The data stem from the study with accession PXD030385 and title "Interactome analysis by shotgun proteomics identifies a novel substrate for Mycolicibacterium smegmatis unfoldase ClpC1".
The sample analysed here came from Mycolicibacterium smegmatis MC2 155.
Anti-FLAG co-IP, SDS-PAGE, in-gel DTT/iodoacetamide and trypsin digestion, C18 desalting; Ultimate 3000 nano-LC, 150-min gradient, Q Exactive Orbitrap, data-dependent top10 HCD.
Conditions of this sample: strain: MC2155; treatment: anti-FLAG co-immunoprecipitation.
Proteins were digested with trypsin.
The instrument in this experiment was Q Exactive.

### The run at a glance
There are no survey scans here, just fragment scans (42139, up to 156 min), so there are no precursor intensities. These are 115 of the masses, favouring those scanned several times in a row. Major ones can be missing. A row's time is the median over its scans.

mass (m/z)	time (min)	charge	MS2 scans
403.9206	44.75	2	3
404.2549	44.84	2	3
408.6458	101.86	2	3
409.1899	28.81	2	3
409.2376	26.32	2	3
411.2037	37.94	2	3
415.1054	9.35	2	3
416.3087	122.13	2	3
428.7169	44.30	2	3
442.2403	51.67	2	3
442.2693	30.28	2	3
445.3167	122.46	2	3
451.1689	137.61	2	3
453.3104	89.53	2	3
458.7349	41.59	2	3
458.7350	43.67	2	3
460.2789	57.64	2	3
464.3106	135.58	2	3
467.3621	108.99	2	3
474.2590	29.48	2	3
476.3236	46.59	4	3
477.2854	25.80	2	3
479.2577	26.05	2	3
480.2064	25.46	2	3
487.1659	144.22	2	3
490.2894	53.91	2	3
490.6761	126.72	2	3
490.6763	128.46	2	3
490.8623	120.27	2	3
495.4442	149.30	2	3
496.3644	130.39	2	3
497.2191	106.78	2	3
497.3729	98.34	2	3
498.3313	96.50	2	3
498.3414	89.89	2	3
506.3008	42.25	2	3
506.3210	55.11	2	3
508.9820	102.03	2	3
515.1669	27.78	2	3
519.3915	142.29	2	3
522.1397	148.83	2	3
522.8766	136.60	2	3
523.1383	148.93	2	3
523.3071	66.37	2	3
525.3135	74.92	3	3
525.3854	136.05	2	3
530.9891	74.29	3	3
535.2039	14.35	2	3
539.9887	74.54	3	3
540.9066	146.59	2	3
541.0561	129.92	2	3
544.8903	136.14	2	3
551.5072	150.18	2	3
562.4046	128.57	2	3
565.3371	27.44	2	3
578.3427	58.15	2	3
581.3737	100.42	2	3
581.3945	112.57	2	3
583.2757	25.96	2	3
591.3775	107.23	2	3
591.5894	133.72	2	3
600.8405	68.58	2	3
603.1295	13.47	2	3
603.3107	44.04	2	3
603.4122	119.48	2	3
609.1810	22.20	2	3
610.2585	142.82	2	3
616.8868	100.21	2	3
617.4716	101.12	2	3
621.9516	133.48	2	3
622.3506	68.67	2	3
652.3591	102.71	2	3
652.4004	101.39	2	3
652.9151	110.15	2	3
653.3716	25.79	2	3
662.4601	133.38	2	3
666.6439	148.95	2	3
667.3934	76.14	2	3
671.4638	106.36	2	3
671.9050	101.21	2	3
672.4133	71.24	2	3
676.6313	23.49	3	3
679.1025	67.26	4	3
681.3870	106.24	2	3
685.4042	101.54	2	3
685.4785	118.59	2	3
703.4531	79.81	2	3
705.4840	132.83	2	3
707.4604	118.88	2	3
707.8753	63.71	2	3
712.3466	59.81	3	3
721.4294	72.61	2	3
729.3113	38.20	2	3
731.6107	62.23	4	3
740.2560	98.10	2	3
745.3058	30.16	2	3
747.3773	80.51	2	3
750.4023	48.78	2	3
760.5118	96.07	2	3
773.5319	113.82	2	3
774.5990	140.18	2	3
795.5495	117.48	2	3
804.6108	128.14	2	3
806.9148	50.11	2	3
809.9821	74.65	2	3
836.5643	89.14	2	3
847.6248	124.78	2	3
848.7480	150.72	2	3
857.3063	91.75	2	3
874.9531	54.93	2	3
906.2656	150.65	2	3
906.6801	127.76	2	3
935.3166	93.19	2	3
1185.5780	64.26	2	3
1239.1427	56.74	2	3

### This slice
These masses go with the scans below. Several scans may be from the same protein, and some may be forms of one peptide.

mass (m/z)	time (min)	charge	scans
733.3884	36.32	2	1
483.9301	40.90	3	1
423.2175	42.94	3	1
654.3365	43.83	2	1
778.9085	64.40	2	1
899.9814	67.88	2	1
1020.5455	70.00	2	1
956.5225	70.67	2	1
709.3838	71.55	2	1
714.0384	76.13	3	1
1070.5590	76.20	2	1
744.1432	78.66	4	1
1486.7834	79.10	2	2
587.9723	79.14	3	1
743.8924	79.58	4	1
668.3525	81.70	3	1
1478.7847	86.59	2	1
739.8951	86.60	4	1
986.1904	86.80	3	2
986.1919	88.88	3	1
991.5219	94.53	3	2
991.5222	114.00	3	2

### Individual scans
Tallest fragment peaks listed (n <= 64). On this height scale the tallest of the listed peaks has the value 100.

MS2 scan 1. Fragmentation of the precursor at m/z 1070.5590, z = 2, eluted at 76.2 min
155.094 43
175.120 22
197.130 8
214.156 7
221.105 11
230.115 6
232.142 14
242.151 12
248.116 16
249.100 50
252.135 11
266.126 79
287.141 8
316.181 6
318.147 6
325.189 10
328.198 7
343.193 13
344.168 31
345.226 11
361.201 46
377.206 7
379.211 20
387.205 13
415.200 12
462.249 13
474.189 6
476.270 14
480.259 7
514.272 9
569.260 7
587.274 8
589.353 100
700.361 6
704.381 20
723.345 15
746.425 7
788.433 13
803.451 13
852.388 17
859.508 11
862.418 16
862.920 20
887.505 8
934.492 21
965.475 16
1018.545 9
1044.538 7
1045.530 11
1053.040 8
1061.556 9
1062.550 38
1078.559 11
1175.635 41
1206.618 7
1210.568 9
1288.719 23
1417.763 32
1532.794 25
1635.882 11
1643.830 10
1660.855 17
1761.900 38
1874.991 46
Rank 1: HQLTQDEIIQMVDLMIGR 99%
Protein: ATP-dependent Clp protease ATP-binding subunit ClpC1 (clpC1, A0R574)
Interpreted peaks: 175.120 (y1); 214.156 (internal QL-CO); 230.115 (internal TQ); 232.142 (y2); 242.151 (internal QL); 248.116 (b2-H2O); 249.100 (b2-NH3); 266.126 (b2); 328.198 (y3-NH3); 345.226 (y3); 361.201 (b3-H2O); 379.211 (b3); 462.249 (b4-H2O); 474.189 (internal TQDE); 476.270 (y4); 480.259 (b4); 589.353 (y5); 704.381 (y6); 723.345 (b6); 803.451 (y7); 852.388 (b7); 934.492 (y8); 965.475 (b8); 1044.538 (y9-H2O); 1045.530 (y9-NH3); 1061.556 (precursor-H2O++); 1062.550 (y9); 1078.559 (b9); 1175.635 (y10); 1206.618 (b10); 1288.719 (y11); 1417.763 (y12); 1532.794 (y13); 1643.830 (y14-NH3); 1660.855 (y14); 1761.900 (y15); 1874.991 (y16)

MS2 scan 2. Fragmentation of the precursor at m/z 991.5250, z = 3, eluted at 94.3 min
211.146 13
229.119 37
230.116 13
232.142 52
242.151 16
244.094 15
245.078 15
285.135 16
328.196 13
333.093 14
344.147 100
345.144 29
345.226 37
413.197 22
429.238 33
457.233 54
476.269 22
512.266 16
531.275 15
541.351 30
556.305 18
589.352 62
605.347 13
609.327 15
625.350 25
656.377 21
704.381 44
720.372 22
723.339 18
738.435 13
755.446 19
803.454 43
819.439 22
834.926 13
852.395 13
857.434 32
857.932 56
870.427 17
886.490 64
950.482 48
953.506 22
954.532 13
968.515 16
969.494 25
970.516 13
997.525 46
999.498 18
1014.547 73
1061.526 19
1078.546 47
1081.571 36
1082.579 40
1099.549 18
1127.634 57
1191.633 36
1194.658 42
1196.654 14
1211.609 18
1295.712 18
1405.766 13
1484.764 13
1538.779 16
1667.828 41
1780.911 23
Rank 1: IDDIIVFHQLTQDEIIQM[Oxidation]VDLMIGR selected as M+1 98%
Protein: ATP-dependent Clp protease ATP-binding subunit ClpC1 (clpC1, A0R574)
Interpreted peaks: 229.119 (b2); 230.116 (internal TQ); 232.142 (y2); 242.151 (internal QL); 244.094 (internal QD); 245.078 (internal DE); 285.135 (internal FH); 328.196 (y3-NH3); 344.147 (b3); 345.144 (internal TQD); 345.226 (y3); 413.197 (internal FHQ); 429.238 (a4); 457.233 (b4); 476.269 (y4); 512.266 (internal VFHQ); 589.352 (y5); 704.381 (y6); 803.454 (y7); 886.490 (y8-CH4SO); 950.482 (y8); 953.506 (b8); 1014.547 (y9-CH4SO); 1061.526 (y9-NH3); 1078.546 (y9); 1081.571 (b9); 1082.579 (b9 isotope); 1127.634 (y10-CH4SO); 1191.633 (y10); 1194.658 (b10); 1295.712 (b11); 1405.766 (b12-H2O); 1538.779 (b13); 1667.828 (b14); 1780.911 (b15)

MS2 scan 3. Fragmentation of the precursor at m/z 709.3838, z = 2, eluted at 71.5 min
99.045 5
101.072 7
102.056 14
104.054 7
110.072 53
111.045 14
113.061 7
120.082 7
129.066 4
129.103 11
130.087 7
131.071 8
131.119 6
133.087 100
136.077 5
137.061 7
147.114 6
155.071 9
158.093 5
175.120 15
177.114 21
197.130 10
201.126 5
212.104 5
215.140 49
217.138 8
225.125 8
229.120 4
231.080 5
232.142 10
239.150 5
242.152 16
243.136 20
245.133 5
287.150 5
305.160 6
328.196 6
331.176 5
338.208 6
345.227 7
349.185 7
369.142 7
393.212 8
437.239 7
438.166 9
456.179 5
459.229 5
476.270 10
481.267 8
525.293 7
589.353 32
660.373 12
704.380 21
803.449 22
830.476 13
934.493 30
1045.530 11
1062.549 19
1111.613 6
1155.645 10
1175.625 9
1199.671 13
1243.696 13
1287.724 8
Compared with scan 1, this peptide measures about 722.35 Da lighter. Shared peaks include that scan's y3, y4, y5, y6, y7, y8, y9 and y10.
Rank 1: EIIQMVDLMIGR 99%
Protein: ATP-dependent Clp protease ATP-binding subunit ClpC1 (clpC1, A0R574)
Interpreted peaks: 101.072 (imm. Q); 102.056 (a1); 104.054 (imm. M); 158.093 (y1-NH3); 175.120 (y1); 215.140 (a2); 225.125 (b2-H2O); 232.142 (y2); 243.136 (b2); 328.196 (y3-NH3); 338.208 (b3-H2O); 345.227 (y3); 459.229 (internal MVDL); 476.270 (y4); 589.353 (y5); 704.380 (y6); 803.449 (y7); 934.493 (y8); 1045.530 (y9-NH3); 1062.549 (y9); 1175.625 (y10)

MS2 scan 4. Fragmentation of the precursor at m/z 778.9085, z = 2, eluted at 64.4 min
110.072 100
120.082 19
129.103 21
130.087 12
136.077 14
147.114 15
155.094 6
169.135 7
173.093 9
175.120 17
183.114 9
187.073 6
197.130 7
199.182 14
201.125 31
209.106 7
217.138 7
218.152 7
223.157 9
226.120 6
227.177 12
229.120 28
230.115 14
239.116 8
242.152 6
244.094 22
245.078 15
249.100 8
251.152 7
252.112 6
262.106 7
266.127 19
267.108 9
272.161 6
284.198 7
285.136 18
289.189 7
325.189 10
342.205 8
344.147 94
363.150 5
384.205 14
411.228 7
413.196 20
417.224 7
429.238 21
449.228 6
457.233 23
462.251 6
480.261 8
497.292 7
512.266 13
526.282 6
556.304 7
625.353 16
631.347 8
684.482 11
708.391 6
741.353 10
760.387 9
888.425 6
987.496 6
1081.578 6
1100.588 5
Rank 1: IDDIIVFHQLTQD 99%
Protein: ATP-dependent Clp protease ATP-binding subunit ClpC1 (clpC1, A0R574)
Interpreted peaks: 110.072 (imm. H); 120.082 (imm. F); 199.182 (internal II-CO); 201.125 (a2); 227.177 (internal II); 229.120 (b2); 230.115 (internal TQ); 242.152 (internal QL); 244.094 (y2-H2O); 245.078 (y2-NH3); 262.106 (y2); 266.127 (internal HQ); 285.136 (internal FH); 342.205 (internal DII); 344.147 (b3); 363.150 (y3); 384.205 (internal VFH); 413.196 (internal FHQ); 429.238 (a4); 457.233 (b4); 480.261 (internal HQLT); 497.292 (internal IVFH); 512.266 (internal VFHQ); 526.282 (internal FHQL); 741.353 (y6); 888.425 (y7); 987.496 (y8); 1081.578 (b9); 1100.588 (y9)

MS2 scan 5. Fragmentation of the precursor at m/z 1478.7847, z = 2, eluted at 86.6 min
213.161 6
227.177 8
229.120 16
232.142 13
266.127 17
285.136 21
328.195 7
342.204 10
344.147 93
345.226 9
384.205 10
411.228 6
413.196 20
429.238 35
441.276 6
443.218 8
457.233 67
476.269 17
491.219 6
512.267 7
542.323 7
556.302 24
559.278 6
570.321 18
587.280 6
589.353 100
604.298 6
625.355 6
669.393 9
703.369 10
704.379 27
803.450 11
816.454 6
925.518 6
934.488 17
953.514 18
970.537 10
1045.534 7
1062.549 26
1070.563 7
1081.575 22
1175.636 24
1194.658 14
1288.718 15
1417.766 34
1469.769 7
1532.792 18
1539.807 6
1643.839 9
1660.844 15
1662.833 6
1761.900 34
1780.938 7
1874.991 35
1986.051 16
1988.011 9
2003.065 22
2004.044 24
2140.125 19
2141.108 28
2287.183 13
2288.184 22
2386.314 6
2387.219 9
Rank 1: IDDIIVFHQLTQDEIIQMVDLMIGR selected as M+1 99%
Protein: ATP-dependent Clp protease ATP-binding subunit ClpC1 (clpC1, A0R574)
Interpreted peaks: 213.161 (internal IV); 227.177 (internal II); 229.120 (b2); 232.142 (y2); 266.127 (internal HQ); 285.136 (internal FH); 342.204 (internal DII); 344.147 (b3); 345.226 (y3); 384.205 (internal VFH); 413.196 (internal FHQ); 429.238 (a4); 441.276 (internal DIIV); 457.233 (b4); 476.269 (y4); 512.267 (internal VFHQ); 542.323 (a5); 570.321 (b5); 589.353 (y5); 669.393 (b6); 704.379 (y6); 803.450 (y7); 816.454 (b7); 925.518 (a8); 934.488 (y8); 953.514 (b8); 1045.534 (y9-NH3); 1062.549 (y9); 1070.563 (y18++); 1081.575 (b9); 1175.636 (y10); 1194.658 (b10); 1288.718 (y11); 1417.766 (y12); 1469.769 (precursor-NH3++); 1532.792 (y13); 1643.839 (y14-NH3); 1660.844 (y14); 1761.900 (y15); 1780.938 (b15); 1874.991 (y16); 2003.065 (y17); 2004.044 (b17-H2O); 2140.125 (y18); 2287.183 (y19); 2288.184 (y19 isotope)

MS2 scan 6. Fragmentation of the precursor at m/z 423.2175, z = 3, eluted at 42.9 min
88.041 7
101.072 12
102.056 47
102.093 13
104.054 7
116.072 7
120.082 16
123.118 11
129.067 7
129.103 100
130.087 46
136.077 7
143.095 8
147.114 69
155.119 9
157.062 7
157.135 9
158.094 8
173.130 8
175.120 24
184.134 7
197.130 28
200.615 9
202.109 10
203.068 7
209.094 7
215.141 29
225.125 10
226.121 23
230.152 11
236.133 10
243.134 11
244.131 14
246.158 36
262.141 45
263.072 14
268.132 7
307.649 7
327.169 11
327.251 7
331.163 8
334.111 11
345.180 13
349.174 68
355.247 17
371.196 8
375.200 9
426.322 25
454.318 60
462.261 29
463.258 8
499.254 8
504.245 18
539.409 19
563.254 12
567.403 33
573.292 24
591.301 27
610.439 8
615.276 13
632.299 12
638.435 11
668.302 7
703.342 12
Rank 1: TKDM[Oxidation]ALELSDK selected as M+1 99%
Protein: ATP-dependent Clp protease ATP-binding subunit ClpC1 (clpC1, A0R574)
Interpreted peaks: 88.041 (imm. D); 102.056 (imm. E); 104.054 (imm. M); 129.103 (y1-H2O); 130.087 (y1-NH3); 147.114 (y1); 230.152 (b2); 244.131 (y2-H2O); 262.141 (y2); 327.169 (b3-H2O); 331.163 (y3-H2O); 334.111 (internal DM[Oxidation]A); 345.180 (b3); 349.174 (y3); 462.261 (y4); 499.254 (b5-CH4SO); 563.254 (b5); 573.292 (y5-H2O); 591.301 (y5)

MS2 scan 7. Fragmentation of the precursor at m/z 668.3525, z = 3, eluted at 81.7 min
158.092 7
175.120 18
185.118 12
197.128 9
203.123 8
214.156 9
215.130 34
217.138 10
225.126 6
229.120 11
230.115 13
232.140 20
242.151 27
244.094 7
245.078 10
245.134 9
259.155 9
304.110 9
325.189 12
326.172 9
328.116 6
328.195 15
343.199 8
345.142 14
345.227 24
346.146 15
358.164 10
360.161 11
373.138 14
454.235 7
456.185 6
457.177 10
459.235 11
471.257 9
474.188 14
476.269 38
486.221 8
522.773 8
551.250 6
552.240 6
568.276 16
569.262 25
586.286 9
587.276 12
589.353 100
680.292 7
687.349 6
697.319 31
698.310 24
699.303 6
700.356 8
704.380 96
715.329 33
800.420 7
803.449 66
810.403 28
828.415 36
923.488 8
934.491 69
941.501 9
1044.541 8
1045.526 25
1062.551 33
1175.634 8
Relative to scan 1, the neutral mass is about 137.07 Da lighter. Shared peaks include scan 1's y3, y4, y5, y6, y7, y8, y9 and y10. Shifted by that mass: that scan's b4 to 343.199 (b3 here), b6 to 586.286 (b5 here), b7 to 715.329 (b6 here), b8 to 828.415 (b7 here), b9 to 941.501 (b8 here).
Rank 1: QLTQDEIIQMVDLMIGR 99%
Protein: ATP-dependent Clp protease ATP-binding subunit ClpC1 (clpC1, A0R574)
Interpreted peaks: 158.092 (y1-NH3); 175.120 (y1); 214.156 (a2); 217.138 (internal LM-CO); 225.126 (b2-NH3); 229.120 (internal DL); 230.115 (internal TQ); 232.140 (y2); 242.151 (b2); 244.094 (internal QD); 245.078 (internal DE); 245.134 (internal LM); 325.189 (b3-H2O); 326.172 (b3-NH3); 343.199 (b3); 345.142 (internal TQD); 345.227 (y3); 346.146 (internal MVD); 358.164 (internal DEI); 360.161 (internal DLM); 373.138 (internal QDE); 454.235 (b4-NH3); 471.257 (b4); 474.188 (internal TQDE); 476.269 (y4); 486.221 (internal QDEI); 522.773 (y9-H2O++); 568.276 (b5-H2O); 569.262 (b5-NH3); 586.286 (b5); 589.353 (y5); 687.349 (y6-NH3); 697.319 (b6-H2O); 698.310 (b6-NH3); 704.380 (y6); 715.329 (b6); 800.420 (a7); 803.449 (y7); 810.403 (b7-H2O); 828.415 (b7); 923.488 (b8-H2O); 934.491 (y8); 941.501 (b8); 1044.541 (y9-H2O); 1045.526 (y9-NH3); 1062.551 (y9); 1175.634 (y10)

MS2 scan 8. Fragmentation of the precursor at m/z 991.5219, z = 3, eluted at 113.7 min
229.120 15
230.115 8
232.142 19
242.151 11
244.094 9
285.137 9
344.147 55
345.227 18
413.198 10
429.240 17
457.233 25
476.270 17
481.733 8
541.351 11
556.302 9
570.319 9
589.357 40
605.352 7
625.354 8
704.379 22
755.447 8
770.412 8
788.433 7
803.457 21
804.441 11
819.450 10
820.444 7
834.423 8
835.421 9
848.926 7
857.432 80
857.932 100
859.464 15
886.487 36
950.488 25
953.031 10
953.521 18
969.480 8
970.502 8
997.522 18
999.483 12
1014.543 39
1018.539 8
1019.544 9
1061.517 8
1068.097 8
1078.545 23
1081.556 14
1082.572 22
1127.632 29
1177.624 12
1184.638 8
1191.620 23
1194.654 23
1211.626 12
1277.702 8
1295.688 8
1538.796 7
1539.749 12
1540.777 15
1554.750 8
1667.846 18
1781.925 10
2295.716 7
Rank 1: IDDIIVFHQLTQDEIIQM[Oxidation]VDLMIGR selected as M+1 99%
Protein: ATP-dependent Clp protease ATP-binding subunit ClpC1 (clpC1, A0R574)
Interpreted peaks: 229.120 (b2); 230.115 (internal TQ); 232.142 (y2); 242.151 (internal QL); 244.094 (internal QD); 285.137 (internal FH); 344.147 (b3); 345.227 (y3); 413.198 (internal FHQ); 429.240 (a4); 457.233 (b4); 476.270 (y4); 570.319 (b5); 589.357 (y5); 704.379 (y6); 803.457 (y7); 834.423 (b14++); 886.487 (y8-CH4SO); 950.488 (y8); 953.521 (b8); 1014.543 (y9-CH4SO); 1061.517 (y9-NH3); 1078.545 (y9); 1127.632 (y10-CH4SO); 1177.624 (b10-NH3); 1191.620 (y10); 1194.654 (b10); 1277.702 (b11-H2O); 1295.688 (b11); 1538.796 (b13); 1667.846 (b14)

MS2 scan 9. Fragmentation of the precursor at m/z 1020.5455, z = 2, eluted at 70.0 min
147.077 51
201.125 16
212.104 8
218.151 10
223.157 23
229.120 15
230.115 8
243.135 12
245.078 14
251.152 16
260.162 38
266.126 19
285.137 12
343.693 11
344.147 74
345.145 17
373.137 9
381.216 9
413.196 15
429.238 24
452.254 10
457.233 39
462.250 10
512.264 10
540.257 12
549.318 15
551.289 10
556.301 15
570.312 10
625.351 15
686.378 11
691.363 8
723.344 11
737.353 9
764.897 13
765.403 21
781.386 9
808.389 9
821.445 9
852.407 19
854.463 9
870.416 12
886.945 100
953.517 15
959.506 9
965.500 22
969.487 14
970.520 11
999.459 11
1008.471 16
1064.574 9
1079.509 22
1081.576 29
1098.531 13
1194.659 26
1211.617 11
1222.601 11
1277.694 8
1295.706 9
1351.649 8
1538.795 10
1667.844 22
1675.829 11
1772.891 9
Compared with scan 4, the neutral mass is about 483.27 Da heavier. Shared peaks include that scan's b2, b3, b4 and b9.
Rank 1: IDDIIVFHQLTQDEIIQ 99%
Protein: ATP-dependent Clp protease ATP-binding subunit ClpC1 (clpC1, A0R574)
Interpreted peaks: 147.077 (y1); 201.125 (a2); 229.120 (b2); 243.135 (y2-NH3); 260.162 (y2); 344.147 (b3); 345.145 (internal TQD); 373.137 (internal QDE); 413.196 (internal FHQ); 429.238 (a4); 457.233 (b4); 512.264 (internal VFHQ); 570.312 (b5); 953.517 (b8); 959.506 (y8); 1081.576 (b9); 1194.659 (b10); 1277.694 (b11-H2O); 1295.706 (b11); 1538.795 (b13); 1667.844 (b14)

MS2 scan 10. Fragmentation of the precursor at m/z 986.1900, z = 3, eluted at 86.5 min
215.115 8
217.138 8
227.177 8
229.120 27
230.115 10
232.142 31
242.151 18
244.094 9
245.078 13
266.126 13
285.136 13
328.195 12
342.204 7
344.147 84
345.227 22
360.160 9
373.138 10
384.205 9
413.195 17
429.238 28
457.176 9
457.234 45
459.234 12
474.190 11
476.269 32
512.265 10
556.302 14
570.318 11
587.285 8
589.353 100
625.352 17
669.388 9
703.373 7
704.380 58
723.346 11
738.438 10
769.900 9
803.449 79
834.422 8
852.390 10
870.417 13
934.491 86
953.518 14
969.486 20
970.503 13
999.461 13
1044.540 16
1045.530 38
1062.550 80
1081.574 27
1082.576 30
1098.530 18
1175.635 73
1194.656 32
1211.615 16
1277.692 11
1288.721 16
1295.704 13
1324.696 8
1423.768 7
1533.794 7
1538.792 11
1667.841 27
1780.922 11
Rank 1: IDDIIVFHQLTQDEIIQMVDLMIGR selected as M+1 99%
Protein: ATP-dependent Clp protease ATP-binding subunit ClpC1 (clpC1, A0R574)
Interpreted peaks: 215.115 (y2-NH3); 227.177 (internal II); 229.120 (b2); 230.115 (internal TQ); 232.142 (y2); 242.151 (internal QL); 244.094 (internal QD); 245.078 (internal DE); 266.126 (internal HQ); 285.136 (internal FH); 342.204 (internal DII); 344.147 (b3); 345.227 (y3); 360.160 (internal DLM); 373.138 (internal QDE); 384.205 (internal VFH); 413.195 (internal FHQ); 429.238 (a4); 457.234 (b4); 476.269 (y4); 512.265 (internal VFHQ); 570.318 (b5); 589.353 (y5); 669.388 (b6); 704.380 (y6); 769.900 (b13++); 803.449 (y7); 834.422 (b14++); 934.491 (y8); 953.518 (b8); 1044.540 (y9-H2O); 1045.530 (y9-NH3); 1062.550 (y9); 1081.574 (b9); 1082.576 (b9 isotope); 1175.635 (y10); 1194.656 (b10); 1277.692 (b11-H2O); 1288.721 (y11); 1295.704 (b11); 1423.768 (b12); 1538.792 (b13); 1667.841 (b14); 1780.922 (b15)

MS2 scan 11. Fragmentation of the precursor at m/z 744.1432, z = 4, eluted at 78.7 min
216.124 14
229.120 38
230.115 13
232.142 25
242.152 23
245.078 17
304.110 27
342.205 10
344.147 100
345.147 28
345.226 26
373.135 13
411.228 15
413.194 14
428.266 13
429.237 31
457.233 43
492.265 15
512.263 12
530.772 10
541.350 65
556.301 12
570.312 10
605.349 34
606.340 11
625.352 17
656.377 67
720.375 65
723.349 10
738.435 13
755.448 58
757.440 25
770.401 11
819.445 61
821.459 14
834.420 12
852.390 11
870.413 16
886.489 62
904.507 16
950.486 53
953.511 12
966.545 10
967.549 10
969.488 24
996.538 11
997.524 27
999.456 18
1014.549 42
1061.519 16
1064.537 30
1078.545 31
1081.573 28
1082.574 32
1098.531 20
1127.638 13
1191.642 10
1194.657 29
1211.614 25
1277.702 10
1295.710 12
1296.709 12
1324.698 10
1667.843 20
Rank 1: IDDIIVFHQLTQDEIIQMVDLM[Oxidation]IGR selected as M+2 99%
Protein: ATP-dependent Clp protease ATP-binding subunit ClpC1 (clpC1, A0R574)
Interpreted peaks: 229.120 (b2); 230.115 (internal TQ); 232.142 (y2); 242.152 (internal QL); 245.078 (internal DE); 342.205 (internal DII); 344.147 (b3); 345.226 (y3); 373.135 (internal QDE); 413.194 (internal FHQ); 428.266 (y4-CH4SO); 429.237 (a4); 457.233 (b4); 492.265 (y4); 512.263 (internal VFHQ); 530.772 (y9-H2O++); 541.350 (y5-CH4SO); 570.312 (b5); 605.349 (y5); 656.377 (y6-CH4SO); 720.375 (y6); 755.448 (y7-CH4SO); 819.445 (y7); 834.420 (b14++); 886.489 (y8-CH4SO); 950.486 (y8); 953.511 (b8); 1014.549 (y9-CH4SO); 1061.519 (y9-NH3); 1078.545 (y9); 1081.573 (b9); 1082.574 (b9 isotope); 1127.638 (y10-CH4SO); 1194.657 (b10); 1277.702 (b11-H2O); 1295.710 (b11); 1296.709 (b11 isotope); 1667.843 (b14)

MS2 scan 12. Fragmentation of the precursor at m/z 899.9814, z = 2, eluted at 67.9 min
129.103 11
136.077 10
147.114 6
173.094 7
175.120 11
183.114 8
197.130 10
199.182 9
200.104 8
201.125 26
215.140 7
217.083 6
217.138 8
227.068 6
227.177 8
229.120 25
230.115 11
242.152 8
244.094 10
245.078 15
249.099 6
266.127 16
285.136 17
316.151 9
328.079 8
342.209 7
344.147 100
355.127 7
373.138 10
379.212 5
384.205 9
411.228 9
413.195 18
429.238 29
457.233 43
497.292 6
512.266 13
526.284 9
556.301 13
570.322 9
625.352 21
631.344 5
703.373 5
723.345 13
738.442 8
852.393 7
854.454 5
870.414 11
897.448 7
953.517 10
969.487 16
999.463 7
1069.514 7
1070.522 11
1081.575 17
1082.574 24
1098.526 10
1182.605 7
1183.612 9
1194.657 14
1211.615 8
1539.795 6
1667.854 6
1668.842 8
Relative to scan 9, the neutral mass is about 241.13 Da lighter. The peaks in common include scan 9's b2, b3, b4, b5, b8, b9, b10 and b14.
Rank 1: IDDIIVFHQLTQDEI 90%
Protein: ATP-dependent Clp protease ATP-binding subunit ClpC1 (clpC1, A0R574)
Interpreted peaks: 201.125 (a2); 229.120 (b2); 316.151 (a3); 344.147 (b3); 355.127 (internal QDE-H2O); 373.138 (internal QDE); 379.212 (internal HQL); 384.205 (internal VFH); 413.195 (internal FHQ); 429.238 (a4); 457.233 (b4); 497.292 (internal IVFH); 512.266 (internal VFHQ); 526.284 (internal FHQL); 570.322 (b5); 953.517 (b8); 1081.575 (b9); 1194.657 (b10); 1211.615 (y10-H2O); 1667.854 (b14)

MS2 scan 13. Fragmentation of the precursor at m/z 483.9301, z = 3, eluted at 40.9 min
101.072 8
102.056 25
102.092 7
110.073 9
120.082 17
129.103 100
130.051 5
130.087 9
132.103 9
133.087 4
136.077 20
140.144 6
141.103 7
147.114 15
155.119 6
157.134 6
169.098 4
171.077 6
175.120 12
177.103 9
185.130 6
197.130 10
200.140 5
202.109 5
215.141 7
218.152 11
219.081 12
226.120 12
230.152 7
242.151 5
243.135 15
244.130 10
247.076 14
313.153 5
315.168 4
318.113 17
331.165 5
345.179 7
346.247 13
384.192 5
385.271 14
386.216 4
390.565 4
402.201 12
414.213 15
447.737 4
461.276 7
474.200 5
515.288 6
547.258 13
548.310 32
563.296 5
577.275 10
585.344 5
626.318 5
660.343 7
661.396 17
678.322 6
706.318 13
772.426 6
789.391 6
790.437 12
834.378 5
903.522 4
Rank 1: TKDMALELSDKAK 99%
Protein: ATP-dependent Clp protease ATP-binding subunit ClpC1 (clpC1, A0R574)
Interpreted peaks: 102.056 (imm. E); 129.103 (y1-H2O); 130.087 (y1-NH3); 147.114 (y1); 200.140 (y2-H2O); 218.152 (y2); 230.152 (b2); 313.153 (internal SDK-H2O); 315.168 (internal DKA); 318.113 (internal DMA); 331.165 (internal SDK); 345.179 (b3); 346.247 (y3); 402.201 (internal SDKA); 461.276 (y4); 547.258 (b5); 548.310 (y5); 660.343 (b6); 661.396 (y6); 772.426 (y7-H2O); 789.391 (b7); 790.437 (y7); 903.522 (y8)

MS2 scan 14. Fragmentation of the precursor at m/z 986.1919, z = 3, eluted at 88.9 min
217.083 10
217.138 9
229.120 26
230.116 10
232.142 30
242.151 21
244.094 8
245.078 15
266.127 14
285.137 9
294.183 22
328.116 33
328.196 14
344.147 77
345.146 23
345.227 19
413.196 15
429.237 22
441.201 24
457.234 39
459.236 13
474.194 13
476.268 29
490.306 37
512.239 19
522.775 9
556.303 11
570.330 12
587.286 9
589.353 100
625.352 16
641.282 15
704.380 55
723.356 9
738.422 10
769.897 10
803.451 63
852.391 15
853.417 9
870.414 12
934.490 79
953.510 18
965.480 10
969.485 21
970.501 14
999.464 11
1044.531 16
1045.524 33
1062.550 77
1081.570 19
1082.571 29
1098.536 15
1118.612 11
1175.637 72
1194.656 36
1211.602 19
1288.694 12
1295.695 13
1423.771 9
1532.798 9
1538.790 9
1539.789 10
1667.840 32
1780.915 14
Rank 1: IDDIIVFHQLTQDEIIQMVDLMIGR selected as M+1 99%
Protein: ATP-dependent Clp protease ATP-binding subunit ClpC1 (clpC1, A0R574)
Interpreted peaks: 217.083 (internal DE-CO); 229.120 (b2); 230.116 (internal TQ); 232.142 (y2); 242.151 (internal QL); 244.094 (internal QD); 245.078 (internal DE); 266.127 (internal HQ); 285.137 (internal FH); 328.196 (y3-NH3); 344.147 (b3); 345.227 (y3); 413.196 (internal FHQ); 429.237 (a4); 457.234 (b4); 459.236 (y4-NH3); 476.268 (y4); 522.775 (y9-H2O++); 589.353 (y5); 704.380 (y6); 769.897 (b13++); 803.451 (y7); 934.490 (y8); 953.510 (b8); 1044.531 (y9-H2O); 1045.524 (y9-NH3); 1062.550 (y9); 1081.570 (b9); 1082.571 (b9 isotope); 1175.637 (y10); 1194.656 (b10); 1295.695 (b11); 1423.771 (b12); 1532.798 (y13); 1538.790 (b13); 1539.789 (b13 isotope); 1667.840 (b14); 1780.915 (b15)

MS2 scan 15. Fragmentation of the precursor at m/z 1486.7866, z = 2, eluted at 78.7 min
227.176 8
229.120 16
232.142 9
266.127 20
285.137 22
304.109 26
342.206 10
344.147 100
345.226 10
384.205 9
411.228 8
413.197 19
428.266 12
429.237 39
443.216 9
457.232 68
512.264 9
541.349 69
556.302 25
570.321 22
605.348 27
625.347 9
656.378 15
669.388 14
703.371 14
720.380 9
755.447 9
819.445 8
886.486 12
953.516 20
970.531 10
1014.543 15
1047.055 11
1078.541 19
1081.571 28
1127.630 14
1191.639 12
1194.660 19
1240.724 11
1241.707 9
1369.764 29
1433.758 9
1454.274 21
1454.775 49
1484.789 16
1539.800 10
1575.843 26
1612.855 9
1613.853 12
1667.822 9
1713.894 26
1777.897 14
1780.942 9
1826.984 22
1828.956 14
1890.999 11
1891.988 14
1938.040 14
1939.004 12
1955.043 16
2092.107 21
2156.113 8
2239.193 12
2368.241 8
Rank 1: IDDIIVFHQLTQDEIIQMVDLM[Oxidation]IGR selected as M+1 99%
Protein: ATP-dependent Clp protease ATP-binding subunit ClpC1 (clpC1, A0R574)
Interpreted peaks: 229.120 (b2); 232.142 (y2); 342.206 (internal DII); 344.147 (b3); 345.226 (y3); 384.205 (internal VFH); 413.197 (internal FHQ); 428.266 (y4-CH4SO); 429.237 (a4); 457.232 (b4); 512.264 (internal VFHQ); 541.349 (y5-CH4SO); 570.321 (b5); 605.348 (y5); 656.378 (y6-CH4SO); 669.388 (b6); 720.380 (y6); 755.447 (y7-CH4SO); 819.445 (y7); 886.486 (y8-CH4SO); 953.516 (b8); 1014.543 (y9-CH4SO); 1078.541 (y9); 1081.571 (b9); 1127.630 (y10-CH4SO); 1191.639 (y10); 1194.660 (b10); 1240.724 (y11-CH4SO); 1369.764 (y12-CH4SO); 1433.758 (y12); 1454.274 (precursor-CH4SO++); 1454.775 (precursor-CH4SO++ isotope); 1484.789 (y13-CH4SO); 1612.855 (y14-CH4SO); 1613.853 (y14-CH4SO isotope); 1667.822 (b14); 1713.894 (y15-CH4SO); 1777.897 (y15); 1780.942 (b15); 1826.984 (y16-CH4SO); 1890.999 (y16); 1891.988 (y16 isotope); 1955.043 (y17-CH4SO); 2092.107 (y18-CH4SO); 2156.113 (y18)

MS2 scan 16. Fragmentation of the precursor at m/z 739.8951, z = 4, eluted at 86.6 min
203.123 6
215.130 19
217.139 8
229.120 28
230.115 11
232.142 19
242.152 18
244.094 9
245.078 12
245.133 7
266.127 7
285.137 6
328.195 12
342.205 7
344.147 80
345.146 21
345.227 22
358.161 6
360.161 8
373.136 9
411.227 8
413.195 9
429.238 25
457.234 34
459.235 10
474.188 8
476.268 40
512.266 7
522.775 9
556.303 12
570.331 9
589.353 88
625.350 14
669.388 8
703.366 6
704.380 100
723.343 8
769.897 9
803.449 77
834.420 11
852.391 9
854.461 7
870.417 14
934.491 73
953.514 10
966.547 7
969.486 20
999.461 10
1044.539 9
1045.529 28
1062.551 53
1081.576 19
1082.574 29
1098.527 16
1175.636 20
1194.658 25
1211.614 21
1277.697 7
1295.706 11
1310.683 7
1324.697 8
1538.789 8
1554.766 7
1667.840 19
Rank 1: IDDIIVFHQLTQDEIIQMVDLMIGR selected as M+1 98%
Protein: ATP-dependent Clp protease ATP-binding subunit ClpC1 (clpC1, A0R574)
Interpreted peaks: 217.139 (internal LM-CO); 229.120 (b2); 230.115 (internal TQ); 232.142 (y2); 242.152 (internal QL); 244.094 (internal QD); 245.078 (internal DE); 245.133 (internal LM); 266.127 (internal HQ); 285.137 (internal FH); 342.205 (internal DII); 344.147 (b3); 345.146 (internal TQD); 345.227 (y3); 358.161 (internal DEI); 360.161 (internal DLM); 373.136 (internal QDE); 413.195 (internal FHQ); 429.238 (a4); 457.234 (b4); 474.188 (internal TQDE); 476.268 (y4); 512.266 (internal VFHQ); 522.775 (y9-H2O++); 589.353 (y5); 669.388 (b6); 704.380 (y6); 769.897 (b13++); 803.449 (y7); 834.420 (b14++); 934.491 (y8); 953.514 (b8); 1044.539 (y9-H2O); 1045.529 (y9-NH3); 1062.551 (y9); 1081.576 (b9); 1082.574 (b9 isotope); 1175.636 (y10); 1194.658 (b10); 1277.697 (b11-H2O); 1295.706 (b11); 1538.789 (b13); 1667.840 (b14)

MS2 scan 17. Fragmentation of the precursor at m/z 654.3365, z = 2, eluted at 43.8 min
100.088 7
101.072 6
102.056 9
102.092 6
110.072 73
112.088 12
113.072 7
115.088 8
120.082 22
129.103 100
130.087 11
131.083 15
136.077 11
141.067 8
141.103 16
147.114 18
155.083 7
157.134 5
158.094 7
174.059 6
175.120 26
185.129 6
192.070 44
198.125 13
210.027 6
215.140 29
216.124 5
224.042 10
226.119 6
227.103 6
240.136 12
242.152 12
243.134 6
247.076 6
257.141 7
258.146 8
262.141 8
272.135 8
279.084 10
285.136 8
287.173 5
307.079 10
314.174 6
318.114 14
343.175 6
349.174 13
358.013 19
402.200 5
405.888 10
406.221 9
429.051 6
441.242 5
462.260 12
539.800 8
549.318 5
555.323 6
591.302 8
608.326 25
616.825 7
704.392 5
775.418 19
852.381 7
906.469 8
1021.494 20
Rank 1: [Carbamidomethyl]-TKDMALELSDK 75%
Protein: ATP-dependent Clp protease ATP-binding subunit ClpC1 (clpC1, A0R574), if the peptide is right
Interpreted peaks: 102.056 (imm. E); 129.103 (y1-H2O); 130.087 (y1-NH3); 131.083 (a1); 147.114 (y1); 262.141 (y2); 287.173 (b2); 349.174 (y3); 402.200 (b3); 462.260 (y4); 591.302 (y5); 704.392 (y6); 775.418 (y7); 906.469 (y8); 1021.494 (y9)

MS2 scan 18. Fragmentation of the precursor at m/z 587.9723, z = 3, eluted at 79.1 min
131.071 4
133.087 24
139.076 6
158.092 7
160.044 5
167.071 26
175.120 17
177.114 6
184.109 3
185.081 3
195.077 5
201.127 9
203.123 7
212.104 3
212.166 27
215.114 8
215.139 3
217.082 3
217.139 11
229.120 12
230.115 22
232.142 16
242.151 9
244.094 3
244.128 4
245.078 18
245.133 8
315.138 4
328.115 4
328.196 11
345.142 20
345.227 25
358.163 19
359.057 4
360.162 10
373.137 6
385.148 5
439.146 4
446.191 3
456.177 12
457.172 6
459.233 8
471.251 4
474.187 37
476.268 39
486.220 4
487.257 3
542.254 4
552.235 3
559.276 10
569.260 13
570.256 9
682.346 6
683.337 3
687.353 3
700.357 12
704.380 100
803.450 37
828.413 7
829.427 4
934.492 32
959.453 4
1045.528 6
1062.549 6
Relative to scan 7, the neutral mass is about 241.14 Da lighter. Shared peaks include that scan's y1, y2, y3, y4, y6, y7, y8 and y9. Shifted by that mass: that scan's b4 to 230.115 (b2 here), b5 to 345.142 (b3 here), b6 to 474.187 (b4 here), b8 to 700.357 (b6 here).
Rank 1: TQDEIIQMVDLMIGR 99%
Protein: ATP-dependent Clp protease ATP-binding subunit ClpC1 (clpC1, A0R574)
Interpreted peaks: 158.092 (y1-NH3); 175.120 (y1); 201.127 (internal DL-CO); 212.104 (b2-H2O); 215.114 (y2-NH3); 217.082 (internal DE-CO); 217.139 (internal LM-CO); 229.120 (internal DL); 230.115 (b2); 232.142 (y2); 242.151 (internal IQ); 244.094 (internal QD); 245.078 (internal DE); 245.133 (internal LM); 328.115 (b3-NH3); 328.196 (y3-NH3); 345.142 (b3); 345.227 (y3); 358.163 (internal DEI); 360.162 (internal DLM); 373.137 (internal QDE); 446.191 (a4); 456.177 (b4-H2O); 459.233 (internal MVDL); 471.251 (internal DEII); 474.187 (b4); 476.268 (y4); 486.220 (internal QDEI); 569.260 (b5-H2O); 682.346 (b6-H2O); 687.353 (y6-NH3); 700.357 (b6); 704.380 (y6); 803.450 (y7); 828.413 (b7); 934.492 (y8); 959.453 (b8); 1045.528 (y9-NH3); 1062.549 (y9)

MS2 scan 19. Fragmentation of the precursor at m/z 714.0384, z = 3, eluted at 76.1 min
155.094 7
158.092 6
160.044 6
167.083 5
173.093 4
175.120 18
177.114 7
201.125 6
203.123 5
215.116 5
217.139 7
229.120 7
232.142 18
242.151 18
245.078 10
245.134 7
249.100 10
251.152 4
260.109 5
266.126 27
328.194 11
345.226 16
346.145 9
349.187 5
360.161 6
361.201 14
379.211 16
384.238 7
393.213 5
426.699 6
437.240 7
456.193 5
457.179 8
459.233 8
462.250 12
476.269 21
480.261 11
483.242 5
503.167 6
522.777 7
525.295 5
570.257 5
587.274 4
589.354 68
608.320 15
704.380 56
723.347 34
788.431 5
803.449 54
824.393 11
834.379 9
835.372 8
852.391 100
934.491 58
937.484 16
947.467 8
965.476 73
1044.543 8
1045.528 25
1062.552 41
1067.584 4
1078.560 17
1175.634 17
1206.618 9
Same neutral mass as scan 1, in a different charge state and at about the same time. The peaks in common include scan 1's y3, y4, y5, y6, y7, y8, y9 and y10.
Rank 1: HQLTQDEIIQMVDLMIGR 99%
Protein: ATP-dependent Clp protease ATP-binding subunit ClpC1 (clpC1, A0R574)
Interpreted peaks: 158.092 (y1-NH3); 175.120 (y1); 201.125 (internal DL-CO); 215.116 (y2-NH3); 217.139 (internal LM-CO); 229.120 (internal DL); 232.142 (y2); 242.151 (internal QL); 245.078 (internal DE); 245.134 (internal LM); 249.100 (b2-NH3); 260.109 (internal QM); 266.126 (b2); 345.226 (y3); 346.145 (internal MVD); 360.161 (internal DLM); 361.201 (b3-H2O); 379.211 (b3); 426.699 (b7++); 459.233 (internal MVDL); 462.250 (b4-H2O); 476.269 (y4); 480.261 (b4); 483.242 (b8++); 522.777 (y9-H2O++); 589.354 (y5); 608.320 (b5); 704.380 (y6); 723.347 (b6); 803.449 (y7); 824.393 (a7); 834.379 (b7-H2O); 835.372 (b7-NH3); 852.391 (b7); 934.491 (y8); 937.484 (a8); 947.467 (b8-H2O); 965.476 (b8); 1044.543 (y9-H2O); 1045.528 (y9-NH3); 1062.552 (y9); 1078.560 (b9); 1175.634 (y10); 1206.618 (b10)

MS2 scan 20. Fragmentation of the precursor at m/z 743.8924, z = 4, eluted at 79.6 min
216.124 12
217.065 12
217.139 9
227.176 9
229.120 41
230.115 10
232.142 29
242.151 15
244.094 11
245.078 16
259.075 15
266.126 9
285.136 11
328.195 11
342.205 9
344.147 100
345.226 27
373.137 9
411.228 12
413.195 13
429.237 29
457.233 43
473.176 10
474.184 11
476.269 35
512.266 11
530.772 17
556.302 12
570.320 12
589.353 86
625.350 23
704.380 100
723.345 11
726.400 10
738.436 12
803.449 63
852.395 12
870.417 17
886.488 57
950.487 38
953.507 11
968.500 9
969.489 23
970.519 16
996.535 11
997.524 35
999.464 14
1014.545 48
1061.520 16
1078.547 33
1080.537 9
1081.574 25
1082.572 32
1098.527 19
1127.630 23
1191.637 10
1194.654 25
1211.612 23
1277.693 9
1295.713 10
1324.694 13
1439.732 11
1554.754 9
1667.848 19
Rank 1: IDDIIVFHQLTQDEIIQM[Oxidation]VDLMIGR selected as M+1 99%
Protein: ATP-dependent Clp protease ATP-binding subunit ClpC1 (clpC1, A0R574)
Interpreted peaks: 227.176 (internal II); 229.120 (b2); 230.115 (internal TQ); 232.142 (y2); 242.151 (internal QL); 244.094 (internal QD); 245.078 (internal DE); 266.126 (internal HQ); 285.136 (internal FH); 342.205 (internal DII); 344.147 (b3); 345.226 (y3); 373.137 (internal QDE); 413.195 (internal FHQ); 429.237 (a4); 457.233 (b4); 474.184 (internal TQDE); 476.269 (y4); 512.266 (internal VFHQ); 530.772 (y9-H2O++); 570.320 (b5); 589.353 (y5); 704.380 (y6); 803.449 (y7); 886.488 (y8-CH4SO); 950.487 (y8); 953.507 (b8); 1014.545 (y9-CH4SO); 1061.520 (y9-NH3); 1078.547 (y9); 1081.574 (b9); 1082.572 (b9 isotope); 1127.630 (y10-CH4SO); 1191.637 (y10); 1194.654 (b10); 1277.693 (b11-H2O); 1295.713 (b11); 1667.848 (b14)

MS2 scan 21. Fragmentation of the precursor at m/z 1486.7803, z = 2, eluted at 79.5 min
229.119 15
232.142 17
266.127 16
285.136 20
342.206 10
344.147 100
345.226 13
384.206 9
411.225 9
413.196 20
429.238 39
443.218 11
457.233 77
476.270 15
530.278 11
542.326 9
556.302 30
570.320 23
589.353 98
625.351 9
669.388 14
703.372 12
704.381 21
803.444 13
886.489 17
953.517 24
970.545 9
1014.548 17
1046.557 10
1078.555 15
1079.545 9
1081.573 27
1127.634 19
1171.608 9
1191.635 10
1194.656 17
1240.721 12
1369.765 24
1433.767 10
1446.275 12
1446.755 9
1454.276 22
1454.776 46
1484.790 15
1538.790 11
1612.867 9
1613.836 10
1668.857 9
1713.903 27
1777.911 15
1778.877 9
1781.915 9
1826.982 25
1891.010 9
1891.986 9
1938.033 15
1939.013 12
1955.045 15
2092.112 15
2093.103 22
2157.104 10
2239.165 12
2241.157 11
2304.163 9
Rank 1: IDDIIVFHQLTQDEIIQM[Oxidation]VDLMIGR selected as M+1 85% / IDDIIVFHQLTQ[Deamidated]DEIIQM[Oxidation]VDLMIGR 15%
A deamidated peptide is hard to tell from a heavier isotope of the unmodified one.
Protein: ATP-dependent Clp protease ATP-binding subunit ClpC1 (clpC1, A0R574)
Interpreted peaks for the first candidate: 229.119 (b2); 232.142 (y2); 266.127 (internal HQ); 285.136 (internal FH); 342.206 (internal DII); 344.147 (b3); 345.226 (y3); 384.206 (internal VFH); 413.196 (internal FHQ); 429.238 (a4); 457.233 (b4); 476.270 (y4); 542.326 (a5); 570.320 (b5); 589.353 (y5); 669.388 (b6); 703.372 (b12-H2O++); 704.381 (y6); 803.444 (y7); 886.489 (y8-CH4SO); 953.517 (b8); 1014.548 (y9-CH4SO); 1078.555 (y9); 1081.573 (b9); 1127.634 (y10-CH4SO); 1191.635 (y10); 1194.656 (b10); 1240.721 (y11-CH4SO); 1369.765 (y12-CH4SO); 1433.767 (y12); 1454.276 (precursor-CH4SO++); 1454.776 (precursor-CH4SO++ isotope); 1484.790 (y13-CH4SO); 1538.790 (b13); 1713.903 (y15-CH4SO); 1777.911 (y15); 1826.982 (y16-CH4SO); 1955.045 (y17-CH4SO); 2092.112 (y18-CH4SO); 2093.103 (y18-CH4SO isotope); 2239.165 (y19-CH4SO)

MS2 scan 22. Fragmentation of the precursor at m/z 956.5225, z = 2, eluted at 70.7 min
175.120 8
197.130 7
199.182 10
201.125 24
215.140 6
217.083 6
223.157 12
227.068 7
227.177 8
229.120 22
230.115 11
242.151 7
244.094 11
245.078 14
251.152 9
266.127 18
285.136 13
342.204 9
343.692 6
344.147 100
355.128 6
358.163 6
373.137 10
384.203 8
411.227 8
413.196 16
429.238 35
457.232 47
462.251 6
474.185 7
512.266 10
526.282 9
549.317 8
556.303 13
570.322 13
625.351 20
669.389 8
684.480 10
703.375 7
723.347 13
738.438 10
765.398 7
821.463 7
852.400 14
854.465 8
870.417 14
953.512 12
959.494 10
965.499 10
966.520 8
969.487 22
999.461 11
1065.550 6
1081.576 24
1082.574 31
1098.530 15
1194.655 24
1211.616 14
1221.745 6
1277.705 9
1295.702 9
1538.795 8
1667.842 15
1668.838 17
Compared with scan 12, this peptide measures about 113.08 Da heavier. The peaks in common include that scan's b2, b3, b4, b5, b8, b9, b10 and b14.
Rank 1: IDDIIVFHQLTQDEII 90%
Protein: ATP-dependent Clp protease ATP-binding subunit ClpC1 (clpC1, A0R574)
Interpreted peaks: 201.125 (a2); 227.177 (y2-H2O); 229.120 (b2); 342.204 (internal DII); 344.147 (b3); 355.128 (internal QDE-H2O); 358.163 (internal DEI); 373.137 (internal QDE); 384.203 (internal VFH); 413.196 (internal FHQ); 429.238 (a4); 457.232 (b4); 474.185 (internal TQDE); 512.266 (internal VFHQ); 526.282 (internal FHQL); 570.322 (b5); 669.389 (b6); 703.375 (b12-H2O++); 953.512 (b8); 959.494 (y8); 1081.576 (b9); 1082.574 (b9 isotope); 1194.655 (b10); 1277.705 (b11-H2O); 1295.702 (b11); 1538.795 (b13); 1667.842 (b14); 1668.838 (b14 isotope)

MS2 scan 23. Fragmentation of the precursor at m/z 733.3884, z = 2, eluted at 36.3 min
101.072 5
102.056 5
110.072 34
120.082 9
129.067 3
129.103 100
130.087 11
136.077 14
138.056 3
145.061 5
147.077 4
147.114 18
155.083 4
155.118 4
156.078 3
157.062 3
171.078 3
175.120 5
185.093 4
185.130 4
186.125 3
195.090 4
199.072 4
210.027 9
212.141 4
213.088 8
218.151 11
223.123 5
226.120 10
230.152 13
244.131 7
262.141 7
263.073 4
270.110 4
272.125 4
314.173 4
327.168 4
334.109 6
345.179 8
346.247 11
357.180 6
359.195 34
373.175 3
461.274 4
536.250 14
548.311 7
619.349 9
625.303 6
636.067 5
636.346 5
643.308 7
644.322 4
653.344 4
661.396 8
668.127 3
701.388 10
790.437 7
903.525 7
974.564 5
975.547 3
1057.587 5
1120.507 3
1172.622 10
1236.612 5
Against scan 13, this peptide measures about 15.99 Da heavier. Shared peaks include that scan's y1, y2, y3, y4, y5, y6, y7 and y8.
Rank 1: TKDM[Oxidation]ALELSDKAK 99%
Protein: ATP-dependent Clp protease ATP-binding subunit ClpC1 (clpC1, A0R574)
Interpreted peaks: 102.056 (imm. E); 129.103 (y1-H2O); 130.087 (y1-NH3); 147.114 (y1); 212.141 (b2-H2O); 218.151 (y2); 230.152 (b2); 314.173 (internal ALE); 327.168 (b3-H2O); 334.109 (internal DM[Oxidation]A); 345.179 (b3); 346.247 (y3); 461.274 (y4); 548.311 (y5); 661.396 (y6); 701.388 (precursor-CH4SO++); 790.437 (y7); 903.525 (y8); 974.564 (y9); 1172.622 (y11-CH4SO); 1236.612 (y11)

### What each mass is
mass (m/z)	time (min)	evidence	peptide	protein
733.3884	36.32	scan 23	TKDM[Oxidation]ALELSDKAK	clpC1
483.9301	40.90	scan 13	TKDMALELSDKAK	clpC1
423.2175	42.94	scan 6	TKDM[Oxidation]ALELSDK selected as M+1	clpC1
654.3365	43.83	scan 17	[Carbamidomethyl]-TKDMALELSDK (uncertain)	clpC1, if the peptide is right
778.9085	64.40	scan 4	IDDIIVFHQLTQD	clpC1
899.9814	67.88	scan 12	IDDIIVFHQLTQDEI	clpC1
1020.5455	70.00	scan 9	IDDIIVFHQLTQDEIIQ	clpC1
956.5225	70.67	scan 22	IDDIIVFHQLTQDEII	clpC1
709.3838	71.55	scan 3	EIIQMVDLMIGR	clpC1
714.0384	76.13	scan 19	HQLTQDEIIQMVDLMIGR	clpC1
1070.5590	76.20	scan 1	HQLTQDEIIQMVDLMIGR	clpC1
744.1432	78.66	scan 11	IDDIIVFHQLTQDEIIQMVDLM[Oxidation]IGR selected as M+2	clpC1
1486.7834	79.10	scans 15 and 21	IDDIIVFHQLTQDEIIQMVDLM[Oxidation]IGR selected as M+1	clpC1
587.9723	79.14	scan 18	TQDEIIQMVDLMIGR	clpC1
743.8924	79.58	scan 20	IDDIIVFHQLTQDEIIQM[Oxidation]VDLMIGR selected as M+1	clpC1
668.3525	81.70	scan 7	QLTQDEIIQMVDLMIGR	clpC1
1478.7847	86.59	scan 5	IDDIIVFHQLTQDEIIQMVDLMIGR selected as M+1	clpC1
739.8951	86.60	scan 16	IDDIIVFHQLTQDEIIQMVDLMIGR selected as M+1	clpC1
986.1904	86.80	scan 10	IDDIIVFHQLTQDEIIQMVDLMIGR selected as M+1	clpC1
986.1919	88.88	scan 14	IDDIIVFHQLTQDEIIQMVDLMIGR selected as M+1	clpC1
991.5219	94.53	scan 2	IDDIIVFHQLTQDEIIQM[Oxidation]VDLMIGR selected as M+1	clpC1
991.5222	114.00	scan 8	IDDIIVFHQLTQDEIIQM[Oxidation]VDLMIGR selected as M+1	clpC1

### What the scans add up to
- Scans 1, 2, 3, 4, 5, 6, 7, 8, 9, 10, 11, 12, 13, 14, 15, 16, 18, 19, 20, 21, 22 and 23: 11 peptides of ATP-dependent Clp protease ATP-binding subunit ClpC1 (clpC1, A0R574). These scans cover residues 713-737 and 744-756 of its 848 residues. Scan 17 may belong here too.